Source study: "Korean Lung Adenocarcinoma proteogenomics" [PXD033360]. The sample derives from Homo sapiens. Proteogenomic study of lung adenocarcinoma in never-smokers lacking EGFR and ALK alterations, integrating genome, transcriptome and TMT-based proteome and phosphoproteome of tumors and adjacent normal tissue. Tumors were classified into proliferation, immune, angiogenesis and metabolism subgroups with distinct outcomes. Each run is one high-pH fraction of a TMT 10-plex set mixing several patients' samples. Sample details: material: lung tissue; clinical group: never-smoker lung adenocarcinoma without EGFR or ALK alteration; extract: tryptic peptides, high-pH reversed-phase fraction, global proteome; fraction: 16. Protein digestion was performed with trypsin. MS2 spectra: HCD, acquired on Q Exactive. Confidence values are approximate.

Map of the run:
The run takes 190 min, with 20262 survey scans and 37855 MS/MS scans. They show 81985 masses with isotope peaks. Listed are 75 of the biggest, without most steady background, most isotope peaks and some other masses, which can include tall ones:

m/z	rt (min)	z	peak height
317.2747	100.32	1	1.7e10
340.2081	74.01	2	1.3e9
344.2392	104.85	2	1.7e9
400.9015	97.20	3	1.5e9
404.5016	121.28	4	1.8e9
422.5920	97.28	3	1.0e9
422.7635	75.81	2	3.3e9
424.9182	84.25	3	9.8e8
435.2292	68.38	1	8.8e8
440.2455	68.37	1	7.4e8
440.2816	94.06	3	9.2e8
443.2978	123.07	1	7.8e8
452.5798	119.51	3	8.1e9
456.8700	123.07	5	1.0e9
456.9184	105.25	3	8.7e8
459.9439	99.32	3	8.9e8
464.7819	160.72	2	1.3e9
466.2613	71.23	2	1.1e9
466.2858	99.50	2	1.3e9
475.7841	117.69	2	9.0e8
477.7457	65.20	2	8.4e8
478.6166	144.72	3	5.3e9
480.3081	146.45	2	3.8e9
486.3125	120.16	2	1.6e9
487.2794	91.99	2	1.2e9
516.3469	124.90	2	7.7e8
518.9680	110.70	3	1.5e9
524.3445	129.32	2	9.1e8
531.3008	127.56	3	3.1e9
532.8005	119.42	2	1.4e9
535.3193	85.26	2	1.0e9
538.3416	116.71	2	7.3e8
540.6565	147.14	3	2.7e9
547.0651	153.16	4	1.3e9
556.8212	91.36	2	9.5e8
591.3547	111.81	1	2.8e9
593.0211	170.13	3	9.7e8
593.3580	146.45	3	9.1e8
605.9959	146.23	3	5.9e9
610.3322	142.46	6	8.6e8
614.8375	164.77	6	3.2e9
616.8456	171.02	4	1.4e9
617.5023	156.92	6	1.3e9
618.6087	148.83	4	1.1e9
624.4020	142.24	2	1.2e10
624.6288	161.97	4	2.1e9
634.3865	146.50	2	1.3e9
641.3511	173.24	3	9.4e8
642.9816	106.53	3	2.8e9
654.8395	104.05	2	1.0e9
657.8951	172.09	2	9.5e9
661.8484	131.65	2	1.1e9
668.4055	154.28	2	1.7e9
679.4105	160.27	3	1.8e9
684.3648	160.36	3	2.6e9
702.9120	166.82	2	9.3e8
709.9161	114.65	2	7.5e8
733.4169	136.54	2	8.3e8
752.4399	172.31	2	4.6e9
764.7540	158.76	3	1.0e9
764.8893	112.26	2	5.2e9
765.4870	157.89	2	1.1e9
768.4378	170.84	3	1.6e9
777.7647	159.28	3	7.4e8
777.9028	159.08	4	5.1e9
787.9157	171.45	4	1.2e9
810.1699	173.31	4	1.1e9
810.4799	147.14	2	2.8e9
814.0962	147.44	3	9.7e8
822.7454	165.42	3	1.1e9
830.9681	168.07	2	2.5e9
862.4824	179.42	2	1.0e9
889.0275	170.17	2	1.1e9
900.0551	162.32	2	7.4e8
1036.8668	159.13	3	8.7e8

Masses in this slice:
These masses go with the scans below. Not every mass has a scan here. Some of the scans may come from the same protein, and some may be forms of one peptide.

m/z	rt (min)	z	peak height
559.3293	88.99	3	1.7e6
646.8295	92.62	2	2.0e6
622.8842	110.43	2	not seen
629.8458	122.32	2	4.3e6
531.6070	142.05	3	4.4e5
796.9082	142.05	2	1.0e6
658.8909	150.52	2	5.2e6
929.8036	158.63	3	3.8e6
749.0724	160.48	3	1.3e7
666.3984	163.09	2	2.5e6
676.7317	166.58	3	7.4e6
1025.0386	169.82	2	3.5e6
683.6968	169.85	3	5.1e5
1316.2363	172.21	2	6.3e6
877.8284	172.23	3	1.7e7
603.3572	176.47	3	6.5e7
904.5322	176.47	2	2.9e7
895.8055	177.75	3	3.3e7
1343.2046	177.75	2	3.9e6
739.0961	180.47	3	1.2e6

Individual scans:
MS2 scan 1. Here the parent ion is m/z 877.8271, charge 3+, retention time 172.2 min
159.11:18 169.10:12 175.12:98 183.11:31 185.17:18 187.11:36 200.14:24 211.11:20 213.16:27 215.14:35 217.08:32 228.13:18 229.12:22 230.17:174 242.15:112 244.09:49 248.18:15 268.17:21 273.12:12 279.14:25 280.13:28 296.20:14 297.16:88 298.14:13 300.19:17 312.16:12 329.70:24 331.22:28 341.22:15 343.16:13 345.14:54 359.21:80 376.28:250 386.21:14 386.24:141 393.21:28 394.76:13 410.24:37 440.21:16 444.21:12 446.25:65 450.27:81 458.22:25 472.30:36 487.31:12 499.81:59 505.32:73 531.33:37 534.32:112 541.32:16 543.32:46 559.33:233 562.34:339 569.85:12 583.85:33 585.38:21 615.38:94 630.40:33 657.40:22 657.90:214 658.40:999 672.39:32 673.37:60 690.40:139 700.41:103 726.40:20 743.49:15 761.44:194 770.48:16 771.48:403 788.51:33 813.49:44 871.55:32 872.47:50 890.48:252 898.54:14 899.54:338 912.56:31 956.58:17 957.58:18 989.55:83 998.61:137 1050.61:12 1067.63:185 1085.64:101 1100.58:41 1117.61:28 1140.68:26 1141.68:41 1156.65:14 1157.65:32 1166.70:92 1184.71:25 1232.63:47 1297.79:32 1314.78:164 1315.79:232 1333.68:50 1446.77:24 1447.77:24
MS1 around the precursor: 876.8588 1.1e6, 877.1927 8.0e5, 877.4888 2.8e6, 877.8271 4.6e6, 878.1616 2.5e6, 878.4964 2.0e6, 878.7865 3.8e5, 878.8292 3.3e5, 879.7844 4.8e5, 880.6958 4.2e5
Matched peaks: b4 at 658.40; b5 at 771.48; y3 at 562.34; b6 at 899.54; y6 at 890.48; y1 at 376.28; b3 at 559.33; y5 at 761.44; b8-18 at 1067.63; whole tag at 230.17; y4 at 690.40; b7 at 998.61; internal LQ at 242.15; b8 at 1085.64; b9-18 at 1166.70; y7 at 989.55; b1 at 359.21; y2 at 505.32; b2 at 446.25; y4-17 at 673.37; internal TDQ at 345.14; y6-18 at 872.47; y10 at 1333.68; internal DQ at 244.09; y9 at 1232.63; y8-17 at 1100.58; a3 at 531.33; internal VS at 187.11; internal LT at 215.14; a4 at 630.40; b10 at 1297.79; y4-18 at 672.39; internal TD at 217.08; a6 at 871.55; y8 at 1117.61; a1 at 331.22; internal LV at 213.16; internal LTDQ at 458.22; b9 at 1184.71; internal QV-28 at 200.14; y11 at 1446.77; y11+i at 1447.77; internal VE at 229.12; internal VE-18 at 211.11; internal LV-28 at 185.17; internal QV at 228.13; internal VS-28 at 159.11; internal SLV at 300.19; b3-18 at 541.32; internal VLQ at 341.22; a5 at 743.49; internal DQV at 343.16; internal TDQV at 444.21; internal VS-18 at 169.10; y2-18 at 487.31
Top candidate: (tmt)-ESLVLQVSVLTDQVEAQGEK(tmt) with an M+1 precursor - 0.99
Source protein: Liprin-beta-1 (PPFIBP1, Q86W92)

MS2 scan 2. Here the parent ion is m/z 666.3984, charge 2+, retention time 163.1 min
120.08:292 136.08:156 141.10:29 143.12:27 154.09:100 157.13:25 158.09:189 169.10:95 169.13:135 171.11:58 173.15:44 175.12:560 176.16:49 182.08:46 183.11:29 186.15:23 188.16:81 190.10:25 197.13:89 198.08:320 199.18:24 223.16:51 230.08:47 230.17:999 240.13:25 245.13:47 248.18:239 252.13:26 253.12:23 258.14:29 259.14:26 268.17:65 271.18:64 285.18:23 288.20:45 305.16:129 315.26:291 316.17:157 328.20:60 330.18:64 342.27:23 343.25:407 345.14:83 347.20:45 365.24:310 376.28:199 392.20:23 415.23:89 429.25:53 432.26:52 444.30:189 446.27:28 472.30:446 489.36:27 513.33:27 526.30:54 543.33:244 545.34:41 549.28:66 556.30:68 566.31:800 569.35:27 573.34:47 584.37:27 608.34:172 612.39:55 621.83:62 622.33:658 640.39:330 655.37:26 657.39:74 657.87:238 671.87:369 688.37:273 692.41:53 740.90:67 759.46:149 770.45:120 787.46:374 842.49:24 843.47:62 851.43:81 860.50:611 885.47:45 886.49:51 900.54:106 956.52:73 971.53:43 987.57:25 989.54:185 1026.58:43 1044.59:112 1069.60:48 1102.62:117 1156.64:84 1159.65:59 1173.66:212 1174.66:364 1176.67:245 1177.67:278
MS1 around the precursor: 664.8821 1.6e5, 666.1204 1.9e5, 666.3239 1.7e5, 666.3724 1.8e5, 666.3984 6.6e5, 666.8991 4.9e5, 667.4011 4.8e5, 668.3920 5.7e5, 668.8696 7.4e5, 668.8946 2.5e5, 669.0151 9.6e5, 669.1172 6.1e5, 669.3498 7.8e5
Matched peaks: whole tag at 230.17; y8 at 860.50; y1 at 175.12; b2 at 472.30; b1 at 343.25; b5 at 787.46; b4 at 640.39; imm F at 120.08; a1 at 315.26; y1-17 at 158.09; a2 at 444.30; y9 at 989.54; internal PAF at 316.17; a5 at 759.46; b8 at 1044.59; b6 at 900.54; y4-17 at 415.23; precursor-18^2 at 657.39; y2-17 at 271.18; y8-17 at 843.47; y3-17 at 328.20; a4 at 612.39; internal PAFL at 429.25; y6 at 692.41; y4 at 432.26; y2 at 288.20; y9-18 at 971.53; b8-18 at 1026.58; y5 at 545.34; internal LSG at 258.14; b3 at 569.35; b7 at 987.57; internal LSG-18 at 240.13; y8-18 at 842.49
Top candidate: (tmt)-LEPAFLSGLR - 0.99
Source protein: Transformation/transcription domain-associated protein (TRRAP, Q9Y4A5)

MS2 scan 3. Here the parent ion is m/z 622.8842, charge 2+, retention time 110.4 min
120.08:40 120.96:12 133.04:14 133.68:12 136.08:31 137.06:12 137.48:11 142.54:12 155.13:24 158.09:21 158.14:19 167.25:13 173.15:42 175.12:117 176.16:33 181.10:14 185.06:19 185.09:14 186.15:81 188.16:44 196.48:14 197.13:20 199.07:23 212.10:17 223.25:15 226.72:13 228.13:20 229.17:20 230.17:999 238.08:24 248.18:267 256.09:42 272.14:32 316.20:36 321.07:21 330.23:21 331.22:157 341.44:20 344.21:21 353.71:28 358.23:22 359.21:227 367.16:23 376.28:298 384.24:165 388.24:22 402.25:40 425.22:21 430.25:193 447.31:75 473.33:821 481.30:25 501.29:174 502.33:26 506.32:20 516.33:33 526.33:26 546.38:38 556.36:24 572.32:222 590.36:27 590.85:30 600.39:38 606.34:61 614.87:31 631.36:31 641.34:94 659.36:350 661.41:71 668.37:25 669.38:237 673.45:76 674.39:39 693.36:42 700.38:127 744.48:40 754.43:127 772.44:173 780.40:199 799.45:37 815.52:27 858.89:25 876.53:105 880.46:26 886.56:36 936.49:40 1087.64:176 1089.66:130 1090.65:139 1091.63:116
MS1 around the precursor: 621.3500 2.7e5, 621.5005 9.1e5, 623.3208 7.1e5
Matched peaks: whole tag at 230.17; y2 at 473.33; b5 at 659.36; y1 at 376.28; b1 at 359.21; b4 at 572.32; b2 at 430.25; b3 at 501.29; b6 at 772.44; a1 at 331.22; b6-18 at 754.43; b5-18 at 641.34; y4 at 673.45; a2 at 402.25; y5 at 744.48; y7 at 886.56; a5 at 631.36; y6 at 815.52
Top candidate: (tmt)-EAAASLPK(tmt) - 0.99
Source protein: Fibronectin type III domain-containing protein 1 (FNDC1, Q4ZHG4)

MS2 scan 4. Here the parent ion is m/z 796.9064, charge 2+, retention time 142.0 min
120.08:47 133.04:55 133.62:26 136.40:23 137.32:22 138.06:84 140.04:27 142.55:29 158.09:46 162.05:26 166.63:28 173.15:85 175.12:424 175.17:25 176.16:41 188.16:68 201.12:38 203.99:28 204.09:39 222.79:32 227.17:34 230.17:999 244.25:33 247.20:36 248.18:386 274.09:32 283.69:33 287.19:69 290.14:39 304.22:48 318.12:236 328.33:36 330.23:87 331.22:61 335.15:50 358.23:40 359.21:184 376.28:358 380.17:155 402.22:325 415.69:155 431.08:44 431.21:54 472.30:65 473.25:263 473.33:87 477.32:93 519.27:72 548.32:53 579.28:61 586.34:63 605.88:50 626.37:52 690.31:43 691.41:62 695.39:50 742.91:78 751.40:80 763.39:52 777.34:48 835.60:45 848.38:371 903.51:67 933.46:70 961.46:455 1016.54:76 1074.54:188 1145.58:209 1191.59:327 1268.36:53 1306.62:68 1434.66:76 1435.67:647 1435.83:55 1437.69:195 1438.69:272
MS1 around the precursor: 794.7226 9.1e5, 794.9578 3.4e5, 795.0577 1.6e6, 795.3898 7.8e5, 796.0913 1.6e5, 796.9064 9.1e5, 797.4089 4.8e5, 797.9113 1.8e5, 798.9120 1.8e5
Matched peaks: whole tag at 230.17; b7 at 961.46; y1 at 175.12; b6 at 848.38; y10 at 1191.59; b2 at 402.22; y2-17 at 318.12; b9 at 1145.58; b8 at 1074.54; y4 at 519.27; a7 at 933.46; b1 at 287.19; y11 at 1306.62; y8 at 903.51; imm C(cam) at 133.04; y3-17 at 431.21; y2 at 335.15; b5 at 777.34; y1-17 at 158.09; b4 at 690.31
Top candidate: (tmt)-GDC(cam)QSALLALC(cam)R - 0.99
Source protein: Annexin A9 (ANXA9, O76027)

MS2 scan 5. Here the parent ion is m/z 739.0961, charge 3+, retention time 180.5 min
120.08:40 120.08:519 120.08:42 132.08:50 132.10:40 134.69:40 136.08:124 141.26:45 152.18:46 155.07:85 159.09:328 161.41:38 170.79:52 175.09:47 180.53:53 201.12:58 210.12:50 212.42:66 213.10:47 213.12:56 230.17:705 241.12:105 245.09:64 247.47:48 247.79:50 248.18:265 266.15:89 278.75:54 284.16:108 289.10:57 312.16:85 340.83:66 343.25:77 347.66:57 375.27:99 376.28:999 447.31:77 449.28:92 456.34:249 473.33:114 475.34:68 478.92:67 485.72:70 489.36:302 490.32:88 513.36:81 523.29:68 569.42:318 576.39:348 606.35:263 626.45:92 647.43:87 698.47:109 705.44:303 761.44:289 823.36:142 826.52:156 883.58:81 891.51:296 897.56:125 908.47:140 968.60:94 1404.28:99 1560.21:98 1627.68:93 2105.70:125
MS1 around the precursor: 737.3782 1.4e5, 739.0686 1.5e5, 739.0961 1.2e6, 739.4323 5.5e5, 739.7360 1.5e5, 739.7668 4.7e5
Matched peaks: y1 at 376.28; whole tag at 230.17; y3 at 576.39; imm W at 159.09; b3 at 569.42; y4 at 705.44; y2 at 489.36; y5 at 891.51; b2 at 456.34; b5 at 826.52; b6 at 897.56; b4 at 698.47; b7 at 968.60; b1 at 343.25
Top candidate: (tmt)-LLLEQAANEIWESIK(tmt) - 0.99
Source protein: Ubiquitin-like modifier-activating enzyme ATG7 (ATG7, O95352)

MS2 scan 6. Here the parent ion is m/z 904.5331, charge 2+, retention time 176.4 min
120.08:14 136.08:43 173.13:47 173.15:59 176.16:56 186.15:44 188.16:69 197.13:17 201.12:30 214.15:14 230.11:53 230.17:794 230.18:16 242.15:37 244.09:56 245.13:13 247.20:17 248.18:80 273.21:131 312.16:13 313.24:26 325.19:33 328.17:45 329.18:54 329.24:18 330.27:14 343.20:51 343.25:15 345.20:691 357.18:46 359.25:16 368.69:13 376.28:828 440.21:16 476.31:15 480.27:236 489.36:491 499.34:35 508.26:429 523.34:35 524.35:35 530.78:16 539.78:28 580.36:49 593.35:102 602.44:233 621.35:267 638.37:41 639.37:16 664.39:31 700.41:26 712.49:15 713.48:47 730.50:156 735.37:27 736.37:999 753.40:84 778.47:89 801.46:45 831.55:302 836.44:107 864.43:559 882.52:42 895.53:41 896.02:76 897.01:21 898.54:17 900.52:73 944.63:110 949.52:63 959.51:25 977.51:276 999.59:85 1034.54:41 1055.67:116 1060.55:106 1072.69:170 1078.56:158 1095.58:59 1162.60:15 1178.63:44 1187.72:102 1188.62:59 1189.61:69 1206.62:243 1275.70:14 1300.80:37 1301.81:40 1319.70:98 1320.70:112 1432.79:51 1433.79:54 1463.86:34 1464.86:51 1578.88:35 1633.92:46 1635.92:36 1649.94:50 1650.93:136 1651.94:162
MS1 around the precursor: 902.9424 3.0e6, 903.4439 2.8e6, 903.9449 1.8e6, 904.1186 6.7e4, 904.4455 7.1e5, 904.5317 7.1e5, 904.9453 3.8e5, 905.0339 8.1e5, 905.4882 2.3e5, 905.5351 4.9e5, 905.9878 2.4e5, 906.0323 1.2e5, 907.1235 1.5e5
Matched peaks: b4 at 736.37; y1 at 376.28; whole tag at 230.17; b1 at 345.20; b5 at 864.43; y2 at 489.36; b2 at 508.26; y5 at 831.55; b6 at 977.51; b3 at 621.35; b8 at 1206.62; a2 at 480.27; y3 at 602.44; y7 at 1072.69; b7 at 1078.56; y4 at 730.50; y7-17 at 1055.67; b9+i at 1320.70; y6 at 944.63; a5 at 836.44; b7-18 at 1060.55; a3 at 593.35; y8 at 1187.72; b9 at 1319.70; precursor-17^2 at 896.02; a6 at 949.52; b8-18 at 1188.62; internal DQ at 244.09; b10+i at 1433.79; internal TQ at 230.11; b10 at 1432.79; y10+i at 1464.86; internal QLT at 343.20; y4-17 at 713.48; internal LDQ at 357.18; a8 at 1178.63; imm Y at 136.08; precursor-18^2 at 895.53; y9+i at 1301.81; internal QL at 242.15; y9 at 1300.80; y10 at 1463.86; internal QLT-18 at 325.19; b6-18 at 959.51; y1-17 at 359.25; y4-18 at 712.49; internal QL-28 at 214.15
Top candidate: (tmt)-DYLDQLTQILK(tmt) - 0.99
Source protein: Mitogen-activated protein kinase 13 (MAPK13, O15264)

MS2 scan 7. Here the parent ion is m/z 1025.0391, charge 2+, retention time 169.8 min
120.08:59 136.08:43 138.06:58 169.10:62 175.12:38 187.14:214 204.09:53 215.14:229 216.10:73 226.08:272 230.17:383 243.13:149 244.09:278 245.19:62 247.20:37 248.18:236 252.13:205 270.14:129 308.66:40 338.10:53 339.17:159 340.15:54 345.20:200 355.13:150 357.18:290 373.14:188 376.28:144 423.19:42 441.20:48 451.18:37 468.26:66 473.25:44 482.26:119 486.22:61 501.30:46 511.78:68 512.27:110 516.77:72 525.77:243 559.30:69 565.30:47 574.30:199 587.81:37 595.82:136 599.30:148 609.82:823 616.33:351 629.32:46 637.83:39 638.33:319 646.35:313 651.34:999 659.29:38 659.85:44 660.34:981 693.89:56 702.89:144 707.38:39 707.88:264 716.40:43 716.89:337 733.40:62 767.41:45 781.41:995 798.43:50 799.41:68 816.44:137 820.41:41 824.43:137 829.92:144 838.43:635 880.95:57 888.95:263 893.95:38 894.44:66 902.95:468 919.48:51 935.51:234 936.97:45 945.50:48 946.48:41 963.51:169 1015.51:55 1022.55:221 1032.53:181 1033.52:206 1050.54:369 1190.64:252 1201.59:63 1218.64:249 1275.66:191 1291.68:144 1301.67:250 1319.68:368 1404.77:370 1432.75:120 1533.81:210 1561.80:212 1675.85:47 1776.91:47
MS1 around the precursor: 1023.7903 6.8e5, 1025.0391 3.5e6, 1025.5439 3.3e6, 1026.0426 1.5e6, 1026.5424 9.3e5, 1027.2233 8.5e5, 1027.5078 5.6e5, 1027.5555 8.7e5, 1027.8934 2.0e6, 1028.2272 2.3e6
Matched peaks: b10-18^2 at 651.34; b12^2 at 781.41; b10^2 at 660.34; b9^2 at 609.82; b13^2 at 838.43; b14^2 at 902.95; whole tag at 230.17; b7 at 1050.54; b10 at 1319.68; b3 at 616.33; b11^2 at 716.89; internal IEN at 357.18; internal EN at 244.09; internal EN-18 at 226.08; b11-18^2 at 707.88; a9 at 1190.64; b10-18 at 1301.67; b9 at 1218.64; a6 at 935.51; internal TI at 215.14; a7 at 1022.55; internal TI-28 at 187.14; b12 at 1561.80; a12 at 1533.81; b7-17 at 1033.52; internal PAT-18 at 252.13; b1 at 345.20; b8^2 at 574.30; internal ENE at 373.14; b7-18 at 1032.53; b6 at 963.51; internal IEN-18 at 339.17; internal ENE-18 at 355.13; internal IE at 243.13; b3-17 at 599.30; a10 at 1291.68; b13-17^2 at 829.92; b5 at 816.44; internal PAT at 270.14; internal PATIE at 512.27; internal EN-28 at 216.10; b5-17 at 799.41; b14-17^2 at 894.44; y2 at 245.19; internal PA at 169.10; internal IENE at 486.22; imm F at 120.08; b5-18 at 798.43; b6-18 at 945.50; b8-18^2 at 565.30; b13 at 1675.85; b2 at 501.30; b6-17 at 946.48; b14-18^2 at 893.95
Top candidate: (tmt)-DRDVTFSPATIENELI - 0.99
Source protein: Mesencephalic astrocyte-derived neurotrophic factor (MANF, P55145)

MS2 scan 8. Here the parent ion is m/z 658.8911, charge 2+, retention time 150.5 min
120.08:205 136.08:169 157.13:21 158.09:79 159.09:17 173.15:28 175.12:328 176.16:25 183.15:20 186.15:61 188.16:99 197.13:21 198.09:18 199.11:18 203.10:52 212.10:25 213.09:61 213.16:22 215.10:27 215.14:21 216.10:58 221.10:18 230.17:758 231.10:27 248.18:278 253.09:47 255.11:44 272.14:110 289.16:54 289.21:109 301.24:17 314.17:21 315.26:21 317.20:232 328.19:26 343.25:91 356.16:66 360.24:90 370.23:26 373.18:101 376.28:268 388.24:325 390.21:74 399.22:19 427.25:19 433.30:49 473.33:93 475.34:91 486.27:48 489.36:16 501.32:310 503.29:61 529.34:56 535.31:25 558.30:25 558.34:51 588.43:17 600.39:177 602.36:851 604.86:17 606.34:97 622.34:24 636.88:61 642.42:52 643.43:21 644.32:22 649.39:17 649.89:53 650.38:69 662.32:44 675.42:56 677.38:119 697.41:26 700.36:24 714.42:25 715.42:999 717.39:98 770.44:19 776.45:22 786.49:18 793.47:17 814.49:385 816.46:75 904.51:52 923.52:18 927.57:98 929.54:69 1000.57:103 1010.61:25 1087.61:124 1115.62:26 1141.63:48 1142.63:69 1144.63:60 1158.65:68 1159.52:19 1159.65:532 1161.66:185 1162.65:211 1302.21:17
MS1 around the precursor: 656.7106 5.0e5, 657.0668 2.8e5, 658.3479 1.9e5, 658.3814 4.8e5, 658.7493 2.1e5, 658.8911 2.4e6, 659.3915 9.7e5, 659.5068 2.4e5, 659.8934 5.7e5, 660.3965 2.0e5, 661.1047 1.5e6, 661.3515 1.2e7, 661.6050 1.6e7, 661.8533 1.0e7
Matched peaks: b5 at 715.42; y5 at 602.36; whole tag at 230.17; b6 at 814.49; y1 at 175.12; b2 at 388.24; b3 at 501.32; b1 at 317.20; b4 at 600.39; y2-17 at 272.14; a1 at 289.21; y9 at 1000.57; y3-17 at 373.18; b7 at 927.57; y6 at 717.39; a3 at 473.33; a2 at 360.24; y1-17 at 158.09; y7 at 816.46; y3 at 390.21; y8 at 929.54; precursor-17^2 at 650.38; y4 at 503.29; internal TN at 216.10; y2 at 289.16; precursor-18^2 at 649.89; y4-17 at 486.27; internal VD at 215.10; b5-18 at 697.41; internal IVD at 328.19; b2-18 at 370.23; b8-18 at 1010.61; y6-17 at 700.36; internal IV at 213.16; internal VDV at 314.17; internal LT at 215.14; internal LT-18 at 197.13; internal IVDV at 427.25; internal AIVD at 399.22; a6 at 786.49; internal TN-18 at 198.09
Top candidate: (tmt)-SAIVDVLTNR - 0.99
Source protein: Annexin A9 (ANXA9, O76027)

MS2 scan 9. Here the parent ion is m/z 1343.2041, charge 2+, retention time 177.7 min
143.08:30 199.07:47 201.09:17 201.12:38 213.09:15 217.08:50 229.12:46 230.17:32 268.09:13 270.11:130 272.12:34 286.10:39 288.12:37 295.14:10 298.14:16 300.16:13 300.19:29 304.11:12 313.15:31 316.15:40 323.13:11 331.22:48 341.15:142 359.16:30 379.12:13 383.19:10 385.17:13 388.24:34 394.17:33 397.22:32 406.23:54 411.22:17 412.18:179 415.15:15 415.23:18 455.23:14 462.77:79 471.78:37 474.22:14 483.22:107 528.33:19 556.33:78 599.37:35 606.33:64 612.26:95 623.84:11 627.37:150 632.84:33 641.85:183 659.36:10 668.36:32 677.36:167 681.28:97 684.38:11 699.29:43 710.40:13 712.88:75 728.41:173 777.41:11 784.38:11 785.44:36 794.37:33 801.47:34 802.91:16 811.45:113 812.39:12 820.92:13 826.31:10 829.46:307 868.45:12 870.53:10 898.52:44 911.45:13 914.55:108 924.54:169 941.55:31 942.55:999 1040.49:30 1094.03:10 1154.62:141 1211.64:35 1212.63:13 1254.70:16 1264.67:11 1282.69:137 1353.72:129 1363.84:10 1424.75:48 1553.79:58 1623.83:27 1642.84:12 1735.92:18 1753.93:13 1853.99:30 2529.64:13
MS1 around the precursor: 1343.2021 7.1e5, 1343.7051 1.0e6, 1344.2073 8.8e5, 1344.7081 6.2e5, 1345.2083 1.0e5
Matched peaks: b8 at 942.55; b7 at 829.46; internal PDGAA at 412.18; b6 at 728.41; b8-18 at 924.54; b5 at 627.37; internal PDGA at 341.15; b10 at 1154.62; b12 at 1282.69; internal PDG at 270.11; b13 at 1353.72; b7-18 at 811.45; a8 at 914.55; internal PDGAAA at 483.22; b4 at 556.33; b15 at 1553.79; internal ES at 217.08; b1 at 331.22; b14 at 1424.75; internal ES-18 at 199.07; internal VE at 229.12; internal VES at 316.15; internal ESS-18 at 286.10; internal SL at 201.12; internal AES at 288.12; a5 at 599.37; b11 at 1211.64; internal AAE at 272.12; a7 at 801.47; b2 at 388.24; whole tag at 230.17; internal AAES at 359.16; internal AA at 143.08; internal SLV at 300.19; a4 at 528.33; internal AE at 201.09; internal VES-18 at 298.14; internal PD at 213.09; b17 at 1753.93; internal EVA at 300.16; b6-18 at 710.40; internal ESS at 304.11; b12-18 at 1264.67; internal LPDG at 383.19
Top candidate: (tmt)-TGPAATTLPDGAAAESLVESSEVAVI - 0.99
Source protein: Protein disulfide-isomerase (P4HB, P07237)

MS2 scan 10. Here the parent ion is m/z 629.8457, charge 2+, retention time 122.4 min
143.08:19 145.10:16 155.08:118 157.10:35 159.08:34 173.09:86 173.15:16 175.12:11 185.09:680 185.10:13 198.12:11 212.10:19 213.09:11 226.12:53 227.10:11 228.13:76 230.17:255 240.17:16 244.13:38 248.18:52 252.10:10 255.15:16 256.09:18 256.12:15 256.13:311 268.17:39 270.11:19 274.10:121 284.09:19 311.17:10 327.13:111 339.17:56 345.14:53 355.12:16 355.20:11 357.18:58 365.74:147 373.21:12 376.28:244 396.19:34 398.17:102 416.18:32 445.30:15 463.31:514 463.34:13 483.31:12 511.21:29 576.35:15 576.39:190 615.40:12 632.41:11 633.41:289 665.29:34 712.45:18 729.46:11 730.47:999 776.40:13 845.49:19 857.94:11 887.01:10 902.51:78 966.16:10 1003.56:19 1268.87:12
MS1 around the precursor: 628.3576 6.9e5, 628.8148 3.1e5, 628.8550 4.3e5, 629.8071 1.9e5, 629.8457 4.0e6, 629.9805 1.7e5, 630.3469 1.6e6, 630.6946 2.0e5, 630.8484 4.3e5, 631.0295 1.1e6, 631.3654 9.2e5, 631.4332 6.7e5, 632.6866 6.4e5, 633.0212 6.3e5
Matched peaks: y5 at 730.47; b2 at 185.09; y2 at 463.31; b3 at 256.13; y4 at 633.41; whole tag at 230.17; y1 at 376.28; y3 at 576.39; y5^2 at 365.74; internal TGD at 274.10; internal PG at 155.08; internal GDPG at 327.13; internal AT at 173.09; y7 at 902.51; a3 at 228.13; b4 at 357.18; b4-18 at 339.17; internal ATGD at 345.14; internal AAT-18 at 226.12; internal PGL at 268.17; internal AAT at 244.13; a2 at 157.10; internal TG at 159.08; b5-18 at 396.19; b8-18 at 665.29; b6-18 at 511.21; y8 at 1003.56; internal AA at 143.08; y6 at 845.49; internal GDP at 270.11; y5-18 at 712.45; internal TGD-18 at 256.09; internal AT-28 at 145.10; y2-18 at 445.30; y4-18 at 615.40; internal DP at 213.09; internal PGLS at 355.20
Top candidate: (ac)-AAATGDPGLSK(tmt) - 0.99
Source protein: Ubiquitin-like modifier-activating enzyme ATG7 (ATG7, O95352)

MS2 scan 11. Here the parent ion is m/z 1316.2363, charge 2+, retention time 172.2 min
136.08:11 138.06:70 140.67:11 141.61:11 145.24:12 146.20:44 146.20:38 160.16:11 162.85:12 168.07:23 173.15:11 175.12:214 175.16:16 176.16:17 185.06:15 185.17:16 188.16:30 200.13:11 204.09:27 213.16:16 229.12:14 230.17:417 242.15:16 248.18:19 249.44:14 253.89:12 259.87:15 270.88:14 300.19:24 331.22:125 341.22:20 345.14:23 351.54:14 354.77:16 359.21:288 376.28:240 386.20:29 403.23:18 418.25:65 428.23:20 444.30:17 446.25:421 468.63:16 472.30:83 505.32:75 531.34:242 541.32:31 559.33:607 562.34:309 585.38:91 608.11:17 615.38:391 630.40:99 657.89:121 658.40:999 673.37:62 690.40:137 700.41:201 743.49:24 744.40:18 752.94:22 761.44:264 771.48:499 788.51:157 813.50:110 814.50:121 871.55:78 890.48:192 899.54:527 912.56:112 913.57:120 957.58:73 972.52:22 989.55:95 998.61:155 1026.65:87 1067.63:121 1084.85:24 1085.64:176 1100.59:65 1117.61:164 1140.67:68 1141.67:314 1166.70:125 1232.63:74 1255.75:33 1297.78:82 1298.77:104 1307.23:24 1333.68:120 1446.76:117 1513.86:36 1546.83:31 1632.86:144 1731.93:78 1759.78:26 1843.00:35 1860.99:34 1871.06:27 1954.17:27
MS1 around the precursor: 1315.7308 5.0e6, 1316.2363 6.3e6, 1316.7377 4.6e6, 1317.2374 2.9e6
Matched peaks: b4 at 658.40; b3 at 559.33; b6 at 899.54; b5 at 771.48; b2 at 446.25; whole tag at 230.17; y3 at 562.34; b1 at 359.21; y5 at 761.44; a3 at 531.34; y1 at 376.28; y6 at 890.48; b8 at 1085.64; y8 at 1117.61; b7 at 998.61; y13 at 1632.86; y4 at 690.40; a1 at 331.22; b9-18 at 1166.70; b8-18 at 1067.63; y10 at 1333.68; y11 at 1446.76; a4 at 630.40; y7 at 989.55; a6 at 871.55; y14 at 1731.93; y2 at 505.32; y9 at 1232.63; y8-17 at 1100.59; a2 at 418.25; y4-17 at 673.37; b12 at 1513.86; b3-18 at 541.32; internal SLV at 300.19; precursor-17^2 at 1307.23; a5 at 743.49; internal TDQ at 345.14; y7-17 at 972.52; b2-18 at 428.23; internal VLQ at 341.22; internal LQ at 242.15; internal LV-28 at 185.17; internal LV at 213.16; internal VE at 229.12
Top candidate: (tmt)-ESLVLQVSVLTDQVEAQGEK(tmt) with an M+1 precursor - 0.99
Source protein: Liprin-beta-1 (PPFIBP1, Q86W92)

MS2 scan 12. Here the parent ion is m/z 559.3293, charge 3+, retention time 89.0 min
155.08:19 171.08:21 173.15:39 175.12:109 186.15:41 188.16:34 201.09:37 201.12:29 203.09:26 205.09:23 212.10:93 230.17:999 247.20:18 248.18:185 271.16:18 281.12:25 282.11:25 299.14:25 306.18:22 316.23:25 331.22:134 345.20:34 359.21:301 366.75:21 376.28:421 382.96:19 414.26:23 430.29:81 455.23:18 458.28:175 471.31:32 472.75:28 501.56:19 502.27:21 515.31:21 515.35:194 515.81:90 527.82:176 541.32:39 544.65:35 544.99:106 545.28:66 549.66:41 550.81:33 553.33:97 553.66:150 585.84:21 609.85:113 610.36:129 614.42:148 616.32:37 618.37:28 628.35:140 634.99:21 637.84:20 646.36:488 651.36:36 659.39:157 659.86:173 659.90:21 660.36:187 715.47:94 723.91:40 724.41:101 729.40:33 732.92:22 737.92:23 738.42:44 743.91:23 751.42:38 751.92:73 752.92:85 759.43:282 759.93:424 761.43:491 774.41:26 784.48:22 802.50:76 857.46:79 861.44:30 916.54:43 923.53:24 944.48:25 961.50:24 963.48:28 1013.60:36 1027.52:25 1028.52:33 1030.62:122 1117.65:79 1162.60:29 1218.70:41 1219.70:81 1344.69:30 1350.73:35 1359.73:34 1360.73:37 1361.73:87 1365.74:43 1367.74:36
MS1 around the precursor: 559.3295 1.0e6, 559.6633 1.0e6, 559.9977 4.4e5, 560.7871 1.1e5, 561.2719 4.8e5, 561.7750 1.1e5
Matched peaks: whole tag at 230.17; b4 at 646.36; y1 at 376.28; b1 at 359.21; y2-17 at 515.35; b2 at 458.28; y10^2 at 659.39; precursor-17^3 at 553.66; y3-17 at 614.42; b4-18 at 628.35; a1 at 331.22; y9^2+i at 610.36; y7 at 1030.62; y9^2 at 609.85; precursor-18^3 at 553.33; y4-17 at 715.47; y7^2 at 515.81; a2 at 430.29; y8 at 1117.65; b6 at 857.46; y5-17 at 802.50; y6-17 at 916.54; y9 at 1218.70; b3-18 at 541.32; y7-17 at 1013.60; b8-17 at 1028.52; y8-17^2 at 550.81; a4 at 618.37; y3^2 at 316.23; b7 at 944.48; b8-18 at 1027.52; internal SPN-18 at 281.12; internal SPN at 299.14; y4^2 at 366.75
Top candidate: (tmt)-EVTSPNSTVRK(tmt) - 0.99
Source protein: Transformation/transcription domain-associated protein (TRRAP, Q9Y4A5)

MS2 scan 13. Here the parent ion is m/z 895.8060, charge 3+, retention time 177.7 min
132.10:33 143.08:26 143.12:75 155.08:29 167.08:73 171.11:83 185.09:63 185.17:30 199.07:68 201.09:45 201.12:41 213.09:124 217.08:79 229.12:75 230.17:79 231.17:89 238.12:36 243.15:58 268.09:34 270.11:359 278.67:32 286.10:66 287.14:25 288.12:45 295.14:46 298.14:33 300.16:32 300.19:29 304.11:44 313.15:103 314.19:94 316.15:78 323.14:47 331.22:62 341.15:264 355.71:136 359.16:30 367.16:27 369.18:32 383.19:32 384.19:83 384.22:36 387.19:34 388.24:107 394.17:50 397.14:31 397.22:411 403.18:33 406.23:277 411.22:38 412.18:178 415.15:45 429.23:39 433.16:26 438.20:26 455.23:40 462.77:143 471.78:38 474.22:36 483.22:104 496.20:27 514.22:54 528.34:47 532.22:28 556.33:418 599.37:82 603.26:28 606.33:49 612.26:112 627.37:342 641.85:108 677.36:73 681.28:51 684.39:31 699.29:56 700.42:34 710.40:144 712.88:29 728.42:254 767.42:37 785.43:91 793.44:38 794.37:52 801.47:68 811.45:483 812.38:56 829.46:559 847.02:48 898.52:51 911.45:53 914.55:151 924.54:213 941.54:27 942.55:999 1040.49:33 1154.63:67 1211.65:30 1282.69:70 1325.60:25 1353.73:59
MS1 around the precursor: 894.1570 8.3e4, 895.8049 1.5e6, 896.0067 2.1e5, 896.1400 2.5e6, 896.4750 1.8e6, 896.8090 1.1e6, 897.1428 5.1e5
The same neutral mass as scan 9, in a different charge state and at about the same time. Shared peaks include scan 9's b5, b6, b7, b8, b10, b11, b12 and b13.
Matched peaks: b8 at 942.55; b7 at 829.46; b7-18 at 811.45; b4 at 556.33; internal PDG at 270.11; b5 at 627.37; internal PDGA at 341.15; b6 at 728.42; b8-18 at 924.54; internal PDGAA at 412.18; a8 at 914.55; b6-18 at 710.40; internal PD at 213.09; b2 at 388.24; internal PDGAAA at 483.22; y2 at 231.17; internal VA at 171.11; a5 at 599.37; whole tag at 230.17; internal ES at 217.08; internal VES at 316.15; internal VE at 229.12; internal VA-28 at 143.12; b12 at 1282.69; internal ES-18 at 199.07; a7 at 801.47; b10 at 1154.63; internal ESS-18 at 286.10; internal PD-28 at 185.09; b1 at 331.22; b13 at 1353.73; a4 at 528.34; internal AE at 201.09; internal AES at 288.12; internal ESS at 304.11; internal SL at 201.12; internal ESLV at 429.23; a6 at 700.42; internal SEVA at 387.19; internal VESS at 403.18; internal VES-18 at 298.14; y1 at 132.10; internal EVA at 300.16; internal LPDG at 383.19; internal AAES at 359.16; b11 at 1211.65; internal SLV at 300.19; internal GP at 155.08; internal ESSE at 433.16; internal AA at 143.08
Top candidate: (tmt)-TGPAATTLPDGAAAESLVESSEVAVI - 0.99
Source protein: Protein disulfide-isomerase (P4HB, P07237)

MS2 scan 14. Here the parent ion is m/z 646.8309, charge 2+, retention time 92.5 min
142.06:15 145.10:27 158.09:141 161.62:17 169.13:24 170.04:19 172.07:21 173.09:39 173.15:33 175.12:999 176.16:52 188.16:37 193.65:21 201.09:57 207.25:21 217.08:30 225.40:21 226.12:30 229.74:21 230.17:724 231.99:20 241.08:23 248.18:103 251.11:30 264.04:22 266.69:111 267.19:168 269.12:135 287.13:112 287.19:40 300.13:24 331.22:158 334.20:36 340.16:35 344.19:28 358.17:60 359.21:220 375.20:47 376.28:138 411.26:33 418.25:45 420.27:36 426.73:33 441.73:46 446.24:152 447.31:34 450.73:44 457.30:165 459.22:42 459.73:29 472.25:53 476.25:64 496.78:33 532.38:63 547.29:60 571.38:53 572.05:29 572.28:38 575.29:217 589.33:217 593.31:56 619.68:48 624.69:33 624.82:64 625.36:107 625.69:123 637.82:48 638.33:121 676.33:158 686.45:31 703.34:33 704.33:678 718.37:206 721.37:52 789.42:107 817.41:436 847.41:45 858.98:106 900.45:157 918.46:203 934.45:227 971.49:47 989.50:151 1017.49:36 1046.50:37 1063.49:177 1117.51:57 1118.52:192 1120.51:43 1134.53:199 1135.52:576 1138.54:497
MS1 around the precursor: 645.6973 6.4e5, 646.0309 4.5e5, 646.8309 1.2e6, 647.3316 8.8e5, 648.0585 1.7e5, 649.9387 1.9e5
Matched peaks: y1 at 175.12; whole tag at 230.17; b4 at 704.33; b5 at 817.41; y8 at 934.45; b1 at 359.21; y5 at 589.33; b3 at 575.29; y6 at 718.37; b6 at 918.46; a1 at 331.22; a4 at 676.33; b6-18 at 900.45; b2 at 446.24; b7 at 989.50; y1-17 at 158.09; y2-17 at 287.13; a5 at 789.42; y4 at 476.25; a3 at 547.29; y3-17 at 358.17; internal AE at 201.09; precursor-18^2 at 637.82; b7-18 at 971.49; y3 at 375.20; a2 at 418.25; y7 at 847.41; y4-17 at 459.22; internal TA at 173.09; internal SE at 217.08; internal TA-28 at 145.10
Top candidate: (tmt)-ESEELTAER - 0.99
Source protein: Protein disulfide-isomerase (P4HB, P07237)

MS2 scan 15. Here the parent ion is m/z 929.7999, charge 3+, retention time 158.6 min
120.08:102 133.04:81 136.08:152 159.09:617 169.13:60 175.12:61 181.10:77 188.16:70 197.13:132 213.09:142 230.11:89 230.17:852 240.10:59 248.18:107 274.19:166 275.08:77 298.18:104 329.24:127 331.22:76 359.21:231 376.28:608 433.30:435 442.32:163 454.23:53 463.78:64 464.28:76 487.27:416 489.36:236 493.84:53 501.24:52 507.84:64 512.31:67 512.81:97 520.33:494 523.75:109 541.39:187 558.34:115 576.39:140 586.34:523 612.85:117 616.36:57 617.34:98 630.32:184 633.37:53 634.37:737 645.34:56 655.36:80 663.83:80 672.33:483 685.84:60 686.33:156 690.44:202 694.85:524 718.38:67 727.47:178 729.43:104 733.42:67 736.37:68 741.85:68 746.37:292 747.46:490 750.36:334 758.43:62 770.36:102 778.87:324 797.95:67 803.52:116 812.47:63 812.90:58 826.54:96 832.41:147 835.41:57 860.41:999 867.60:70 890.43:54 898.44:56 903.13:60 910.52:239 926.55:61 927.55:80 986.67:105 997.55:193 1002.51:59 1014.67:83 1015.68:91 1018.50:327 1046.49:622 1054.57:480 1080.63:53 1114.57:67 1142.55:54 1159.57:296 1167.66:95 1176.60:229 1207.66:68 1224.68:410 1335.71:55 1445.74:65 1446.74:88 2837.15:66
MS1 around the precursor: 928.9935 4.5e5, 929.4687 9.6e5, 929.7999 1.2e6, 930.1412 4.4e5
Matched peaks: b5 at 860.41; whole tag at 230.17; y4 at 634.37; b6 at 1046.49; imm W at 159.09; y1 at 376.28; b3 at 586.34; y3 at 520.33; y5 at 747.46; y8 at 1054.57; y2 at 433.30; b2 at 487.27; y10 at 1224.68; a6 at 1018.50; b7 at 1159.57; b4 at 746.37; y6 at 910.52; b1 at 359.21; y7 at 997.55; imm Y at 136.08; a5 at 832.41; a3 at 558.34; y4-17 at 617.34; y9 at 1167.66; imm C(cam) at 133.04; internal C(cam)N at 275.08; a1 at 331.22; y10-17 at 1207.66; a4 at 718.38; y4-18 at 616.36; y11-17 at 1335.71; b7-17 at 1142.55
Top candidate: (tmt)-EQVC(cam)NWLM(ox)EQGLGSYLNSGK(tmt) - 0.99
Source protein: Liprin-beta-1 (PPFIBP1, Q86W92)

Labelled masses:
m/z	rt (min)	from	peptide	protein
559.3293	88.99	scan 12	(tmt)-EVTSPNSTVRK(tmt)	TRRAP
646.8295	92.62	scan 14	(tmt)-ESEELTAER	P4HB
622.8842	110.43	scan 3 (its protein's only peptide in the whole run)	(tmt)-EAAASLPK(tmt)	FNDC1 (rests on one peptide)
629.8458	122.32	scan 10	(ac)-AAATGDPGLSK(tmt)	ATG7
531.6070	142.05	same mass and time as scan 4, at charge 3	(tmt)-GDC(cam)QSALLALC(cam)R	ANXA9
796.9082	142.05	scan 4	(tmt)-GDC(cam)QSALLALC(cam)R	ANXA9
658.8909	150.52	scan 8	(tmt)-SAIVDVLTNR	ANXA9
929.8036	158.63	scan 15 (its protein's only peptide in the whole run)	(tmt)-EQVC(cam)NWLM(ox)EQGLGSYLNSGK(tmt)	PPFIBP1 (rests on one peptide)
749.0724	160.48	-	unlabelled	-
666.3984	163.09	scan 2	(tmt)-LEPAFLSGLR	TRRAP
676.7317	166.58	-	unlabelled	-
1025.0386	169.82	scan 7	(tmt)-DRDVTFSPATIENELI	MANF
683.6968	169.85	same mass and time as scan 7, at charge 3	(tmt)-DRDVTFSPATIENELI	MANF
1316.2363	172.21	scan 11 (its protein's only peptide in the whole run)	(tmt)-ESLVLQVSVLTDQVEAQGEK(tmt) with an M+1 precursor	PPFIBP1 (rests on one peptide)
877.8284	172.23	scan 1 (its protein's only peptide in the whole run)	(tmt)-ESLVLQVSVLTDQVEAQGEK(tmt) with an M+1 precursor	PPFIBP1 (rests on one peptide)
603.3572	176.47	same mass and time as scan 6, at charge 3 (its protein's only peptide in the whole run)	(tmt)-DYLDQLTQILK(tmt)	MAPK13 (rests on one peptide)
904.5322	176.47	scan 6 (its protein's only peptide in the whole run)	(tmt)-DYLDQLTQILK(tmt)	MAPK13 (rests on one peptide)
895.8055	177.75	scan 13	(tmt)-TGPAATTLPDGAAAESLVESSEVAVI	P4HB
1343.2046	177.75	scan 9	(tmt)-TGPAATTLPDGAAAESLVESSEVAVI	P4HB
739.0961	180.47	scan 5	(tmt)-LLLEQAANEIWESIK(tmt)	ATG7

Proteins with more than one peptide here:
- Scans 1, 11 and 15: 2 peptides of Liprin-beta-1 (PPFIBP1, Q86W92). These scans cover residues 114-133 and 650-669 of its 1011 residues.
- Scans 2 and 12: 2 peptides of Transformation/transcription domain-associated protein (TRRAP, Q9Y4A5). These scans cover residues 1248-1258 and 2439-2448 of its 3859 residues.
- Scans 4 and 8: 2 peptides of Annexin A9 (ANXA9, O76027). These scans cover residues 62-71 and 330-341 of its 345 residues.
- Scans 5 and 10: 2 peptides of Ubiquitin-like modifier-activating enzyme ATG7 (ATG7, O95352). These scans cover residues 2-12 and 103-117 of its 703 residues.
- Scans 9, 13 and 14: 2 peptides of Protein disulfide-isomerase (P4HB, P07237). These scans cover residues 133-158 and 330-338 of its 508 residues.